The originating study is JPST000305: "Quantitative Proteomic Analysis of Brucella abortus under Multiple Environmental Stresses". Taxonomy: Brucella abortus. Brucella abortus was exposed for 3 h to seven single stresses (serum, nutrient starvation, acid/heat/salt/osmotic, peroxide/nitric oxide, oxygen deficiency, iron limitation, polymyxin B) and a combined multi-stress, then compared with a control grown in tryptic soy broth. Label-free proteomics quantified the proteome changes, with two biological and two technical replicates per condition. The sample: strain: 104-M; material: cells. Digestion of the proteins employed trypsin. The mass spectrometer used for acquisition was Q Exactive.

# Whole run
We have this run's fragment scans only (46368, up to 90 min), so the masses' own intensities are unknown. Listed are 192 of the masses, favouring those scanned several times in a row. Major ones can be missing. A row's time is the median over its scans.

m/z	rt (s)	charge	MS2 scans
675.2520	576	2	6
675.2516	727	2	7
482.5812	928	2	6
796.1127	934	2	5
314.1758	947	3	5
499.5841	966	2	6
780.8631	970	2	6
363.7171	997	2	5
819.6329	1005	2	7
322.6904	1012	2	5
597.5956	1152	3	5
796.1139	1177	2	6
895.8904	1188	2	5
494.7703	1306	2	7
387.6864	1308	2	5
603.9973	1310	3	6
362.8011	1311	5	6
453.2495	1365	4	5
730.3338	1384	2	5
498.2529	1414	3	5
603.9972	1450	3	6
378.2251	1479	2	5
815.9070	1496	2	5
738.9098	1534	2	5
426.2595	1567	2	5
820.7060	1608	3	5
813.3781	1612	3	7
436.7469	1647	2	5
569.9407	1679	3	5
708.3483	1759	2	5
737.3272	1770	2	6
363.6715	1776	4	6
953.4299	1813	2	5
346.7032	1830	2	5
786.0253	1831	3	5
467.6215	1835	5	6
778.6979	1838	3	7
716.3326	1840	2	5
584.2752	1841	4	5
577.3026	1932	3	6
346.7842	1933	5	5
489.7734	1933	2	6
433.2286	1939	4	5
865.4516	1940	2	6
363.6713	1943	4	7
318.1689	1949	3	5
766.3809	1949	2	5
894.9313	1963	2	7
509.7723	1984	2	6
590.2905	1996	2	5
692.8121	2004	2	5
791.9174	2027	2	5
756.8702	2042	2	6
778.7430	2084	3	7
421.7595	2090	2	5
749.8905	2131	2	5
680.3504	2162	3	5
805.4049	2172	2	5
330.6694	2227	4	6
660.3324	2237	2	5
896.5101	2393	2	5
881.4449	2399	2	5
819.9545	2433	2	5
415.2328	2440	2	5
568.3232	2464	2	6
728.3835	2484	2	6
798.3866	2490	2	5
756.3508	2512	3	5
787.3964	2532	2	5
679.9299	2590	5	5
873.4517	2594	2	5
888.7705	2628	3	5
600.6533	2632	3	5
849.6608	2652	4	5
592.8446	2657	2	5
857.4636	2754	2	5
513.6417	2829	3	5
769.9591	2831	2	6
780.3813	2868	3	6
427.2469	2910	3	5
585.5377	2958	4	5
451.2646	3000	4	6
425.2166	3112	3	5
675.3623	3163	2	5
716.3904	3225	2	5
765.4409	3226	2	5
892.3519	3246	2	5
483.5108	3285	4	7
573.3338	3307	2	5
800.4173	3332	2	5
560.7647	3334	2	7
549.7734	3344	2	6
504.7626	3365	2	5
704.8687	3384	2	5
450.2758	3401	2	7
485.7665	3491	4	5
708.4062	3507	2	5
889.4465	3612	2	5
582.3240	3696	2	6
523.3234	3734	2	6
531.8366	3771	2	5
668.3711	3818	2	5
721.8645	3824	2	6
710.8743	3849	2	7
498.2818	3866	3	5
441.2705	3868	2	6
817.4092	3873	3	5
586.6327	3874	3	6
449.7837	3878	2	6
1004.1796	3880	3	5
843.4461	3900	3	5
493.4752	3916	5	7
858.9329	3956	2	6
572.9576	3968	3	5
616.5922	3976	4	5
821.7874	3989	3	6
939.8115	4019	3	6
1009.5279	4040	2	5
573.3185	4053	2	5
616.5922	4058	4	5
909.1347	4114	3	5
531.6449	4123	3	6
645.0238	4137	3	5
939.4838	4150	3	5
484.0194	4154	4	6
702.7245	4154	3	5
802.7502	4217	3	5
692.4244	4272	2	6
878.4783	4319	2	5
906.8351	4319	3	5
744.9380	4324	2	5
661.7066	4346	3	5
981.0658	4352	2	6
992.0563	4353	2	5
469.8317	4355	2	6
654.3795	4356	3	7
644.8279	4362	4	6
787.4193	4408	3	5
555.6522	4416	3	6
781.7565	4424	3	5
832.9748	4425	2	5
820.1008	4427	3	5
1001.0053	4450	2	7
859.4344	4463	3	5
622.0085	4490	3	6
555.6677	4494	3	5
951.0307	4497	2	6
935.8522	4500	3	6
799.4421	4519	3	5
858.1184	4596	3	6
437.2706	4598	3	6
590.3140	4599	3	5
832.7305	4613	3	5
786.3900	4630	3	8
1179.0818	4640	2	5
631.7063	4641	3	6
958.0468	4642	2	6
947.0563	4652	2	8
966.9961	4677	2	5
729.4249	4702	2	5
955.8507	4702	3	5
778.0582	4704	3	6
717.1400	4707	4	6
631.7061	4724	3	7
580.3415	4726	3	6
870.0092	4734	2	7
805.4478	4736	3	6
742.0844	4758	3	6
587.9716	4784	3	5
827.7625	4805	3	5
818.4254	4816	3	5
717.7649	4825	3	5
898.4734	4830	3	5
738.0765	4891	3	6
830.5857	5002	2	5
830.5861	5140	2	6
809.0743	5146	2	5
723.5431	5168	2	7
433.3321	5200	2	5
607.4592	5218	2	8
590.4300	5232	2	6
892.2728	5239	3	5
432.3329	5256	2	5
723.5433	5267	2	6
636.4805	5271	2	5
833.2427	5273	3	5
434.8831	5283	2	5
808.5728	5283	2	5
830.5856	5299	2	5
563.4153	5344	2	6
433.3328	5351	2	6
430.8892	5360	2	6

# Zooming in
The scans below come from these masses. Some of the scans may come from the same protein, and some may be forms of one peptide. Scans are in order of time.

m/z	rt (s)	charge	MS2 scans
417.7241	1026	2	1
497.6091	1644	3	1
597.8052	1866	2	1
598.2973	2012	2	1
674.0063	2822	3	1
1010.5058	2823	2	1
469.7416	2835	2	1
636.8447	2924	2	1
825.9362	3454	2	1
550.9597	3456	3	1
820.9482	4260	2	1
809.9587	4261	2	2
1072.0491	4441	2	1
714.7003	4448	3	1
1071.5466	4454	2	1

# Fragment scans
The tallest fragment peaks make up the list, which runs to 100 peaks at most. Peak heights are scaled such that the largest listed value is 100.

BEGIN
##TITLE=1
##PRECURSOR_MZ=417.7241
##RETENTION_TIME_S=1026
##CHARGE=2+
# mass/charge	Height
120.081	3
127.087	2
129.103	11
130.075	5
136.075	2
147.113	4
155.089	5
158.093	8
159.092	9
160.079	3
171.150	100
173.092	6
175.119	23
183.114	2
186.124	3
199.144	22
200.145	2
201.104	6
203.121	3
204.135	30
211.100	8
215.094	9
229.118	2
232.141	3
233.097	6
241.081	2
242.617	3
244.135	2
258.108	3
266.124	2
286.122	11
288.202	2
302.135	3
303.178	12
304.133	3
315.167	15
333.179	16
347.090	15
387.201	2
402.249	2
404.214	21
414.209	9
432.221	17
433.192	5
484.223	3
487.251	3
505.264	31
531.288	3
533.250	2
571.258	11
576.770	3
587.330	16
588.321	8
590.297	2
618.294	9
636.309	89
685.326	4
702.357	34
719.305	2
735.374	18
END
Call: VVMTAEGK 99%
Source protein: Transcriptional regulator, MarR family (BruAb1_1776, Q57B91)
Matched peaks:
  147.113 y1
  204.135 y2
  333.179 y3
  404.214 y4
  505.264 y5
  636.309 y6
  735.374 y7
  199.144 b2
  129.103 y1-18
  186.124 y2-18
  315.167 y3-18
  487.251 y5-18
  618.294 y6-18
  171.150 a2
  173.092 int TA
  233.097 int MT
  258.108 int AEG
  286.122 int MTA-18
  302.135 int TAE
  304.133 int MTA

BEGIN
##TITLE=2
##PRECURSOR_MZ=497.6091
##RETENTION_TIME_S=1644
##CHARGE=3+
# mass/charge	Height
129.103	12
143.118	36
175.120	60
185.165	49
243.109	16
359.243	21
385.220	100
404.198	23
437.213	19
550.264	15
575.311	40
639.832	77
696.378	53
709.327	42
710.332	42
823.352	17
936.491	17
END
Call: VIEGRPHVEDAIR 99%
Source protein: Carbamoyl phosphate synthase large chain (carB, Q57C24)
Matched peaks:
  175.120 y1
  359.243 y3
  936.491 y8
  575.311 y10^2
  639.832 y11^2
  696.378 y12^2
  185.165 a2

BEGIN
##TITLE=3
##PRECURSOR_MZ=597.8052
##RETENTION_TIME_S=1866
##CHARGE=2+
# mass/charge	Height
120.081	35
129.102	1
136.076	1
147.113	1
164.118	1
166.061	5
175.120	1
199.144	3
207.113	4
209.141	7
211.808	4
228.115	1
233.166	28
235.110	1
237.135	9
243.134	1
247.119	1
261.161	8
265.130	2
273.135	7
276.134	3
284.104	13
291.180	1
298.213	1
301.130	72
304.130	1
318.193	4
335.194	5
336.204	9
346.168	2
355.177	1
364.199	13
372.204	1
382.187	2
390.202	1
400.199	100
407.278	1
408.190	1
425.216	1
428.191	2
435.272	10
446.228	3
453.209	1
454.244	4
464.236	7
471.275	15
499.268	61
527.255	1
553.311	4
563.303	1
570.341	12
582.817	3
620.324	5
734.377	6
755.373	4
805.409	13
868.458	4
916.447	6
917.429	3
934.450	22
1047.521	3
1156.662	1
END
Call: FLEANGVESTK 99%
Source protein: Carbamoyl phosphate synthase large chain (carB, Q57C24)
Matched peaks:
  147.113 y1
  335.194 y3
  464.236 y4
  563.303 y5
  620.324 y6
  734.377 y7
  805.409 y8
  934.450 y9
  1047.521 y10
  261.161 b2
  390.202 b3
  129.102 y1-18
  446.228 y4-18
  916.447 y9-18
  917.429 y9-17
  233.166 a2
  120.081 imm F

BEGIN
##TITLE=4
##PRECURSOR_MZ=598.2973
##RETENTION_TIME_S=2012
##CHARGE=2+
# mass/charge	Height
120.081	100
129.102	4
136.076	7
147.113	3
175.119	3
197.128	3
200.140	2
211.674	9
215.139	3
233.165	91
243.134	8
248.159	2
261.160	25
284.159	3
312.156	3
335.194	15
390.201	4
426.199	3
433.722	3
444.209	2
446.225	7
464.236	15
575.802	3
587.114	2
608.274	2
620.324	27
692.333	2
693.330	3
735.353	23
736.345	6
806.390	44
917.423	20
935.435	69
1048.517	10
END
Relative to scan 3, the neutral mass is about 0.98 Da heavier. The peaks in common include that scan's b2, b3, y1, y3, y4 and y6. Shifted by that mass: that scan's y7 to 735.353, y8 to 806.390, y9 to 935.435, y10 to 1048.517.
Call: FLEAN(+0.98)GVESTK 99%
Source protein: Carbamoyl phosphate synthase large chain (carB, Q57C24)
Matched peaks:
  147.113 y1
  248.159 y2
  335.194 y3
  464.236 y4
  620.324 y6
  735.353 y7
  806.390 y8
  935.435 y9
  1048.517 y10
  261.160 b2
  390.201 b3
  129.102 y1-18
  446.225 y4-18
  917.423 y9-18
  233.165 a2
  215.139 int LE-28
  243.134 int LE
  120.081 imm F

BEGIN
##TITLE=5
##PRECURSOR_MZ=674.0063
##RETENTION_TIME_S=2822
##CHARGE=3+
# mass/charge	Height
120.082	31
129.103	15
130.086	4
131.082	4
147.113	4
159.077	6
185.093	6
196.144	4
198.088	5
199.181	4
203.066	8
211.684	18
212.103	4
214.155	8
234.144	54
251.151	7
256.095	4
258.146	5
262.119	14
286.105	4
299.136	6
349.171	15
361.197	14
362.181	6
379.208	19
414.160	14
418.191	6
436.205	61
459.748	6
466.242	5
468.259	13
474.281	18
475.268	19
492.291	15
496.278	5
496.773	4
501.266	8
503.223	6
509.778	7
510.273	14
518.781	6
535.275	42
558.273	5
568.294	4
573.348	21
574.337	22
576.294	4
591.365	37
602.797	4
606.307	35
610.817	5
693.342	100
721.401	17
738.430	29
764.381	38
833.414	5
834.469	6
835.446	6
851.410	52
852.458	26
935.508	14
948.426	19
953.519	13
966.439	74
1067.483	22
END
Call: QIHLVFNTTDSASAVSDSK 99%
Source protein: Carbamoyl phosphate synthase large chain (carB, Q57C24)
Matched peaks:
  147.113 y1
  234.144 y2
  349.171 y3
  436.205 y4
  535.275 y5
  606.307 y6
  693.342 y7
  764.381 y8
  851.410 y9
  966.439 y10
  1067.483 y11
  379.208 b3
  492.291 b4
  591.365 b5
  738.430 b6
  852.458 b7
  953.519 b8
  129.103 y1-18
  130.086 y1-17
  418.191 y4-18
  948.426 y10-18
  361.197 b3-18
  362.181 b3-17
  474.281 b4-18
  475.268 b4-17
  573.348 b5-18
  574.337 b5-17
  721.401 b6-17
  834.469 b7-18
  835.446 b7-17
  935.508 b8-18
  468.259 b8-18^2
  518.781 b9-18^2
  576.294 b10-18^2
  214.155 a2
  131.082 int SA-28
  159.077 int SA
  203.066 int DS
  251.151 int IH
  258.146 int SAV
  262.119 int FN
  120.082 imm F

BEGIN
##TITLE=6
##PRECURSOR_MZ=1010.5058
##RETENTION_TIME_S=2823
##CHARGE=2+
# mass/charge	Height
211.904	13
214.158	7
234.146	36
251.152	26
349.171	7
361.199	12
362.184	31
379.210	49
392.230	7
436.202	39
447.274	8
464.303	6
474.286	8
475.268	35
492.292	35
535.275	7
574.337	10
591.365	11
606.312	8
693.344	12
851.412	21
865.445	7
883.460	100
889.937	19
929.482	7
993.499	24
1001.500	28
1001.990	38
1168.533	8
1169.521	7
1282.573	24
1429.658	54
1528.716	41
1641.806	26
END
The same neutral mass as scan 5, at another charge and at about the same time. Shared peaks include scan 5's b5, y2, y3, y4, y5, y6, y7 and y9.
Call: QIHLVFNTTDSASAVSDSK 99%
Source protein: Carbamoyl phosphate synthase large chain (carB, Q57C24)
Matched peaks:
  234.146 y2
  349.171 y3
  436.202 y4
  535.275 y5
  606.312 y6
  693.344 y7
  851.412 y9
  1168.533 y12
  1282.573 y13
  1429.658 y14
  1528.716 y15
  1641.806 y16
  889.937 y17^2
  379.210 b3
  492.292 b4
  591.365 b5
  361.199 b3-18
  362.184 b3-17
  474.286 b4-18
  475.268 b4-17
  574.337 b5-17
  214.158 a2
  464.303 a4
  1001.500 parent-18^2
  1001.990 parent-17^2
  251.152 int IH

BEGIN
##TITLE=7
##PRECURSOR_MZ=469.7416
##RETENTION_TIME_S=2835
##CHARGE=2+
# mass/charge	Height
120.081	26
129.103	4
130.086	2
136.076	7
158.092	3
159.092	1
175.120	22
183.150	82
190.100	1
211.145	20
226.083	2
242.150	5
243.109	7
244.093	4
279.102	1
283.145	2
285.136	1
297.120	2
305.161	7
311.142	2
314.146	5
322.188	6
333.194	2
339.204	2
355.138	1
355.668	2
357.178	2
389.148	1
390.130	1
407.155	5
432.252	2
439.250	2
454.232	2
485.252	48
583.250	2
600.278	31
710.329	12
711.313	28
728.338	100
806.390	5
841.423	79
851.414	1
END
Call: PLQDYFR 99%
Source protein: Carbamoyl phosphate synthase large chain (carB, Q57C24)
Matched peaks:
  175.120 y1
  322.188 y2
  485.252 y3
  600.278 y4
  728.338 y5
  841.423 y6
  211.145 b2
  339.204 b3
  454.232 b4
  158.092 y1-17
  305.161 y2-17
  583.250 y4-17
  710.329 y5-18
  711.313 y5-17
  355.668 y5-18^2
  183.150 a2
  242.150 int LQ
  244.093 int QD
  283.145 int YF-28
  311.142 int YF
  357.178 int LQD
  407.155 int QDY
  120.081 imm F
  136.076 imm Y

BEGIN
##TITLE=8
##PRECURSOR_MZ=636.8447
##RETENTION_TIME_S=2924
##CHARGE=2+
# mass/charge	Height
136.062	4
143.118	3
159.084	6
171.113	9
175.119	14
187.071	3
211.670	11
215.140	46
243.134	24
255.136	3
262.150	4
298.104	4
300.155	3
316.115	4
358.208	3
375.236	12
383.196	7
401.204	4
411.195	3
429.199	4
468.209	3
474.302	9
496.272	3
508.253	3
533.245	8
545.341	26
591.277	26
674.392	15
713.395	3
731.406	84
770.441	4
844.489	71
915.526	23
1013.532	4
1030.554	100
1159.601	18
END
Call: (+42.01)-TVWSPNRSKR 25%
Source protein: Transcriptional regulator, MarR family (BruAb1_1776, Q57B91), if the peptide is right
Matched peaks:
  175.119 y1
  844.489 y7
  1030.554 y8
  243.134 b2
  1013.532 y8-17
  411.195 b3-18
  215.140 a2
Looks chimeric with: IENALGEAVLSR [z=2] - y2 262.150, y3 375.236, y4 474.302, y5 545.341, y7 731.406, y9 915.526

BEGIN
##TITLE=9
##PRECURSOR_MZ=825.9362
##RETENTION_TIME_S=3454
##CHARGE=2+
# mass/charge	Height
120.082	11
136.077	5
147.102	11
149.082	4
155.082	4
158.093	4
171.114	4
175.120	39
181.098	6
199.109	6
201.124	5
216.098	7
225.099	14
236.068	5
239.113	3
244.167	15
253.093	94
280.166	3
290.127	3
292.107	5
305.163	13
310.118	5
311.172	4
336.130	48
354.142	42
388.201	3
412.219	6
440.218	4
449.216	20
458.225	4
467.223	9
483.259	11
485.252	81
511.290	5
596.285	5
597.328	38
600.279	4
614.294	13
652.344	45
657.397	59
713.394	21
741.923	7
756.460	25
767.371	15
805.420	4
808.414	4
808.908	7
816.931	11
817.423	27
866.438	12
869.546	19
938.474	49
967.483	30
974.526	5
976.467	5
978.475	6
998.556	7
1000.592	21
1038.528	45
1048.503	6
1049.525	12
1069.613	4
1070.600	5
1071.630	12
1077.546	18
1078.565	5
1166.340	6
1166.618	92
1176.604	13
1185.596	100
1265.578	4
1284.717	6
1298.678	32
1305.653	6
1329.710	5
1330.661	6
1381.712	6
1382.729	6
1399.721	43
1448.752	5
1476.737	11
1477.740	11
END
Relative to scan 7, this peptide measures about 712.39 Da heavier. Recurring here: that scan's y1, y3 and y4. Shifted by that mass: scan 7's b4 to 1166.618 (b11 here).
Call: AGSLEVRPLQDYFR 90%
Source protein: Carbamoyl phosphate synthase large chain (carB, Q57C24)
Matched peaks:
  175.120 y1
  485.252 y3
  600.279 y4
  938.474 y7
  597.328 y9^2
  216.098 b3
  458.225 b5
  713.394 b7
  1166.618 b11
  158.093 y1-17
  305.163 y2-17
  1077.546 y8-17
  1305.653 y10-17
  311.172 b4-18
  440.218 b5-18
  816.931 parent-18^2
  817.423 parent-17^2
  120.082 imm F
  136.077 imm Y

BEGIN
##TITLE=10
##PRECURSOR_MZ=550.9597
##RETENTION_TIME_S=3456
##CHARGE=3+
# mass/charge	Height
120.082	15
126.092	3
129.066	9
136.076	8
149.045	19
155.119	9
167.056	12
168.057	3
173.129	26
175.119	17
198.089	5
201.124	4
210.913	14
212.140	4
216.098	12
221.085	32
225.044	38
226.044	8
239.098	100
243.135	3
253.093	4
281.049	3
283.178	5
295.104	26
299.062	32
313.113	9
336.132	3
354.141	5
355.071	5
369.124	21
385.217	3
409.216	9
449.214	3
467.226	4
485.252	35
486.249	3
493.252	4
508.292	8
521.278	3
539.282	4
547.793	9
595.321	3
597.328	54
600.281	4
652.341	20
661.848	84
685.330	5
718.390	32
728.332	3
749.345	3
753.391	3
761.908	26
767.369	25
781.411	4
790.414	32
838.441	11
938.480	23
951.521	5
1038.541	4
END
The same neutral mass as scan 9, at another charge and at about the same time. Shared peaks include that scan's b3, y1, y3, y4, y7 and y9^2.
Call: AGSLEVRPLQDYFR 99%
Source protein: Carbamoyl phosphate synthase large chain (carB, Q57C24)
Matched peaks:
  175.119 y1
  485.252 y3
  600.281 y4
  728.332 y5
  938.480 y7
  547.793 y8^2
  597.328 y9^2
  661.848 y10^2
  718.390 y11^2
  761.908 y12^2
  790.414 y13^2
  129.066 b2
  216.098 b3
  753.391 y12-17^2
  781.411 y13-18^2
  198.089 b3-18
  539.282 b6-18
  173.129 int SL-28
  201.124 int SL
  243.135 int LE
  120.082 imm F
  136.076 imm Y

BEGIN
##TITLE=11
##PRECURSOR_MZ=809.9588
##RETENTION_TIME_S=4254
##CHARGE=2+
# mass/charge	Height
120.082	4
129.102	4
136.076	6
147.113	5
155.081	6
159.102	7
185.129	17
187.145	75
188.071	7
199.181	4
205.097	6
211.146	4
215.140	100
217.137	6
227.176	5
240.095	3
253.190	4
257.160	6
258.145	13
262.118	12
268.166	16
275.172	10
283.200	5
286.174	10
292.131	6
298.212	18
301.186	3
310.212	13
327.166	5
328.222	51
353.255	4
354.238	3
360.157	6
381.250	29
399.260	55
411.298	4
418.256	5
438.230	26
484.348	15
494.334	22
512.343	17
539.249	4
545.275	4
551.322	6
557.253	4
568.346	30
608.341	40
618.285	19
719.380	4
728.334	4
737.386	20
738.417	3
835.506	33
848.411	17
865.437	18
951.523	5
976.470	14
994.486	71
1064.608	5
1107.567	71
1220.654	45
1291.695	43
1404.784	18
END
Call: TLLALIEQEGLYQK 99%
Source protein: Transcriptional regulator, MarR family (BruAb1_1776, Q57B91)
Matched peaks:
  147.113 y1
  275.172 y2
  438.230 y3
  551.322 y4
  608.341 y5
  737.386 y6
  865.437 y7
  994.486 y8
  1107.567 y9
  1220.654 y10
  1291.695 y11
  1404.784 y12
  215.140 b2
  328.222 b3
  399.260 b4
  512.343 b5
  129.102 y1-18
  257.160 y2-18
  258.145 y2-17
  719.380 y6-18
  848.411 y7-17
  976.470 y8-18
  545.275 y9-18^2
  310.212 b3-18
  381.250 b4-18
  494.334 b5-18
  187.145 a2
  484.348 a5
  185.129 int LA
  199.181 int LL-28
  227.176 int LL
  292.131 int YQ
  298.212 int LLA
  411.298 int LLAL
  136.076 imm Y

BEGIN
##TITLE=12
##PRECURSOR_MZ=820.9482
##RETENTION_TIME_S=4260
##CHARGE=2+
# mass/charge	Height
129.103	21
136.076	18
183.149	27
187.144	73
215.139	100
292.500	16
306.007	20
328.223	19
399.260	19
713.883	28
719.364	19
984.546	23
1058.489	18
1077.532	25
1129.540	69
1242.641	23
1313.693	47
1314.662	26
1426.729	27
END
Call: TLLALIEQEGLYQK + a sodium ion in place of a proton (+21.982 Da) (site open) 40%
Source protein: Transcriptional regulator, MarR family (BruAb1_1776, Q57B91), if the peptide is right
Matched peaks:
  1129.540 y9
  1242.641 y10
  1313.693 y11
  1426.729 y12
  713.883 y12^2
  215.139 b2
  328.223 b3
  399.260 b4
  129.103 y1-18
  719.364 y6-18
  187.144 a2
  136.076 imm Y

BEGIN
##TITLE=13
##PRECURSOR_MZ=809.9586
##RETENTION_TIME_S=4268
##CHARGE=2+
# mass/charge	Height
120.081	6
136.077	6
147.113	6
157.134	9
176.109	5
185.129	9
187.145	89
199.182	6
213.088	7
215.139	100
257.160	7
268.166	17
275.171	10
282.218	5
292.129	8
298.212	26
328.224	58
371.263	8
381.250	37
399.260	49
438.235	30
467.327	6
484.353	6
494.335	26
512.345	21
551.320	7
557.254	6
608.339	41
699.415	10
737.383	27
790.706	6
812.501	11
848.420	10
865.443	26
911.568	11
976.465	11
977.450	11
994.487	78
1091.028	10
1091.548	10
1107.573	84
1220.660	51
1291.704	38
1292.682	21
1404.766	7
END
The same precursor as scan 11 and at about the same time. Recurring here: scan 11's y5, y6, y7, y8, y9, y10, y11 and y12.
Call: TLLALIEQEGLYQK 99%
Source protein: Transcriptional regulator, MarR family (BruAb1_1776, Q57B91)
Matched peaks:
  147.113 y1
  275.171 y2
  438.235 y3
  551.320 y4
  608.339 y5
  737.383 y6
  865.443 y7
  994.487 y8
  1107.573 y9
  1220.660 y10
  1291.704 y11
  1404.766 y12
  215.139 b2
  328.224 b3
  399.260 b4
  512.345 b5
  257.160 y2-18
  848.420 y7-17
  976.465 y8-18
  977.450 y8-17
  381.250 b4-18
  494.335 b5-18
  187.145 a2
  484.353 a5
  157.134 int LA-28
  185.129 int LA
  292.129 int YQ
  298.212 int LLA
  136.077 imm Y

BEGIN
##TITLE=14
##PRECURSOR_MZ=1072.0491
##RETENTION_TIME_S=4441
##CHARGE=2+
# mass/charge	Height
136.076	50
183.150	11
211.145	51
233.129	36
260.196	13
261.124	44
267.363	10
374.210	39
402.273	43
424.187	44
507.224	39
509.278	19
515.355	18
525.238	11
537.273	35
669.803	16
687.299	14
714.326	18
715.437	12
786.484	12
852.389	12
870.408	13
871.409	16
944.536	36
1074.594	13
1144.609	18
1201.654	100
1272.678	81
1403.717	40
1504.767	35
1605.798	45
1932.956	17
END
Call: LPYYTTMAGAESAAEAIAALK selected as M+1 99%
Source protein: Carbamoyl phosphate synthase large chain (carB, Q57C24)
Matched peaks:
  260.196 y2
  402.273 y4
  515.355 y5
  715.437 y7
  786.484 y8
  944.536 y10
  1144.609 y12
  1201.654 y13
  1272.678 y14
  1403.717 y15
  1504.767 y16
  1605.798 y17
  211.145 b2
  374.210 b3
  537.273 b4
  870.408 b7
  852.389 b7-18
  183.150 a2
  509.278 a4
  233.129 int PY-28
  261.124 int PY
  424.187 int PYY
  525.238 int PYYT
  136.076 imm Y
  871.409 b7 iso1

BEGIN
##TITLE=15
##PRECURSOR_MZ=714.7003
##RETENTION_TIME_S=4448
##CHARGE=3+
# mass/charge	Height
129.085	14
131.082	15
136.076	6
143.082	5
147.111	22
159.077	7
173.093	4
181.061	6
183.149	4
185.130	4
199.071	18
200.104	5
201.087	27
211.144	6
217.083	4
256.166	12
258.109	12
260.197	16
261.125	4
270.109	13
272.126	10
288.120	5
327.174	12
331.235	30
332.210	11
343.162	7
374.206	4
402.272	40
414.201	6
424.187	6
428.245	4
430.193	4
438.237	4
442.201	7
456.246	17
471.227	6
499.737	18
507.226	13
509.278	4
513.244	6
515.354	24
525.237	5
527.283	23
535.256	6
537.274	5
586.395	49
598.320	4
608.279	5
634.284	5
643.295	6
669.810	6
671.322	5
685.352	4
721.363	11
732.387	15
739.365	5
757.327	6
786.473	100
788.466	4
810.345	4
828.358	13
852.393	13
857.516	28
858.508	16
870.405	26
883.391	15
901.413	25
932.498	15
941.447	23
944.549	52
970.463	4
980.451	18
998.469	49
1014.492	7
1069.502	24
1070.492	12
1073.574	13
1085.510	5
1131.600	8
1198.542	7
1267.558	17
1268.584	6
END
Call: LPYYTTMAGAESAAEAIAALK 95%
Source protein: Carbamoyl phosphate synthase large chain (carB, Q57C24)
Matched peaks:
  147.111 y1
  260.197 y2
  331.235 y3
  402.272 y4
  515.354 y5
  586.395 y6
  786.473 y8
  857.516 y9
  944.549 y10
  1073.574 y11
  211.144 b2
  374.206 b3
  537.274 b4
  739.365 b6
  870.405 b7
  941.447 b8
  998.469 b9
  1069.502 b10
  1198.542 b11
  721.363 b6-18
  852.393 b7-18
  980.451 b9-18
  1267.558 b12-18
  183.149 a2
  509.278 a4
  131.082 int SA-28
  143.082 int AA
  159.077 int SA
  173.093 int AE-28
  185.130 int AI
  199.071 int ES-18
  200.104 int AGA
  201.087 int AE
  217.083 int ES
  256.166 int AIA
  258.109 int GAE
  261.125 int PY
  270.109 int AES-18
  272.126 int AAE
  288.120 int AES
  343.162 int AAEA
  424.187 int PYY
  525.237 int PYYT
  757.327 int PYYTTM
  136.076 imm Y

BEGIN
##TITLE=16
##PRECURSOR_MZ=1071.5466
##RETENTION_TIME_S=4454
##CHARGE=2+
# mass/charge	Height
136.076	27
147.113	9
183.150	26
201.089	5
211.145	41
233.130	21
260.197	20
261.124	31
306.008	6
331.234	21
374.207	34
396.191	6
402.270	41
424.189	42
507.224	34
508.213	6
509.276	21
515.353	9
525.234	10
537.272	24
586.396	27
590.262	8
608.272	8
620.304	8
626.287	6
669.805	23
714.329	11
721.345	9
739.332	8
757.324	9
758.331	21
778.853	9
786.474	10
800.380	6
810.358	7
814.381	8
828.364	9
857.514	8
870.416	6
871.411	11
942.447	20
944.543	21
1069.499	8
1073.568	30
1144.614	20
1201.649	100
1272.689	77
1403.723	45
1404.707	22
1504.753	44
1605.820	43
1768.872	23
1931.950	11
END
Same neutral mass as scan 15, in a different charge state and at about the same time. Shared peaks include scan 15's y3, y4, y5, y6, y8, y9, y10 and y11.
Call: LPYYTTMAGAESAAEAIAALK 99%
Source protein: Carbamoyl phosphate synthase large chain (carB, Q57C24)
Matched peaks:
  147.113 y1
  260.197 y2
  331.234 y3
  402.270 y4
  515.353 y5
  586.396 y6
  786.474 y8
  857.514 y9
  944.543 y10
  1073.568 y11
  1144.614 y12
  1201.649 y13
  1272.689 y14
  1403.723 y15
  1504.753 y16
  1605.820 y17
  1768.872 y18
  1931.950 y19
  211.145 b2
  374.207 b3
  537.272 b4
  870.416 b7
  1069.499 b10
  620.304 b5-18
  721.345 b6-18
  183.150 a2
  509.276 a4
  201.089 int AE
  233.130 int PY-28
  261.124 int PY
  424.189 int PYY
  525.234 int PYYT
  626.287 int PYYTT
  757.324 int PYYTTM
  136.076 imm Y

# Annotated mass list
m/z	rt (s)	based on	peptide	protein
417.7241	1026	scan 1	VVMTAEGK	Transcriptional regulator, MarR family (Q57B91)
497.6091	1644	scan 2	VIEGRPHVEDAIR	carB
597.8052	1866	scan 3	FLEANGVESTK	carB
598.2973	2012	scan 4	FLEAN(+0.98)GVESTK	carB
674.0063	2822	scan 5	QIHLVFNTTDSASAVSDSK	carB
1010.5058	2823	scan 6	QIHLVFNTTDSASAVSDSK	carB
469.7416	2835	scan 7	PLQDYFR	carB
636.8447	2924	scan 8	(+42.01)-TVWSPNRSKR (only a guess)	Transcriptional regulator, MarR family (Q57B91), if the peptide is right
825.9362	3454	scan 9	AGSLEVRPLQDYFR	carB
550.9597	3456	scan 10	AGSLEVRPLQDYFR	carB
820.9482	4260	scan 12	TLLALIEQEGLYQK plus a sodium ion in place of a proton (+21.982 Da), site not determined (only a guess)	Transcriptional regulator, MarR family (Q57B91), if the peptide is right
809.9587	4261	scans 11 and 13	TLLALIEQEGLYQK	Transcriptional regulator, MarR family (Q57B91)
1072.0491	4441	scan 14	LPYYTTMAGAESAAEAIAALK selected as M+1	carB
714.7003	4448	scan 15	LPYYTTMAGAESAAEAIAALK	carB
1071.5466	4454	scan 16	LPYYTTMAGAESAAEAIAALK	carB

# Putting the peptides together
- Scans 1, 11 and 13: 2 peptides of Transcriptional regulator, MarR family (BruAb1_1776, Q57B91). These scans cover residues 87-100 and 140-147 of its 191 residues. Scans 8 and 12 may belong here too.
- Scans 2, 3, 4, 5, 6, 7, 9, 10, 14, 15 and 16: 6 peptides of Carbamoyl phosphate synthase large chain (carB, Q57C24). These scans cover residues 1069-1079, 1083-1095, 1098-1116 and 1127-1161 of its 1162 residues.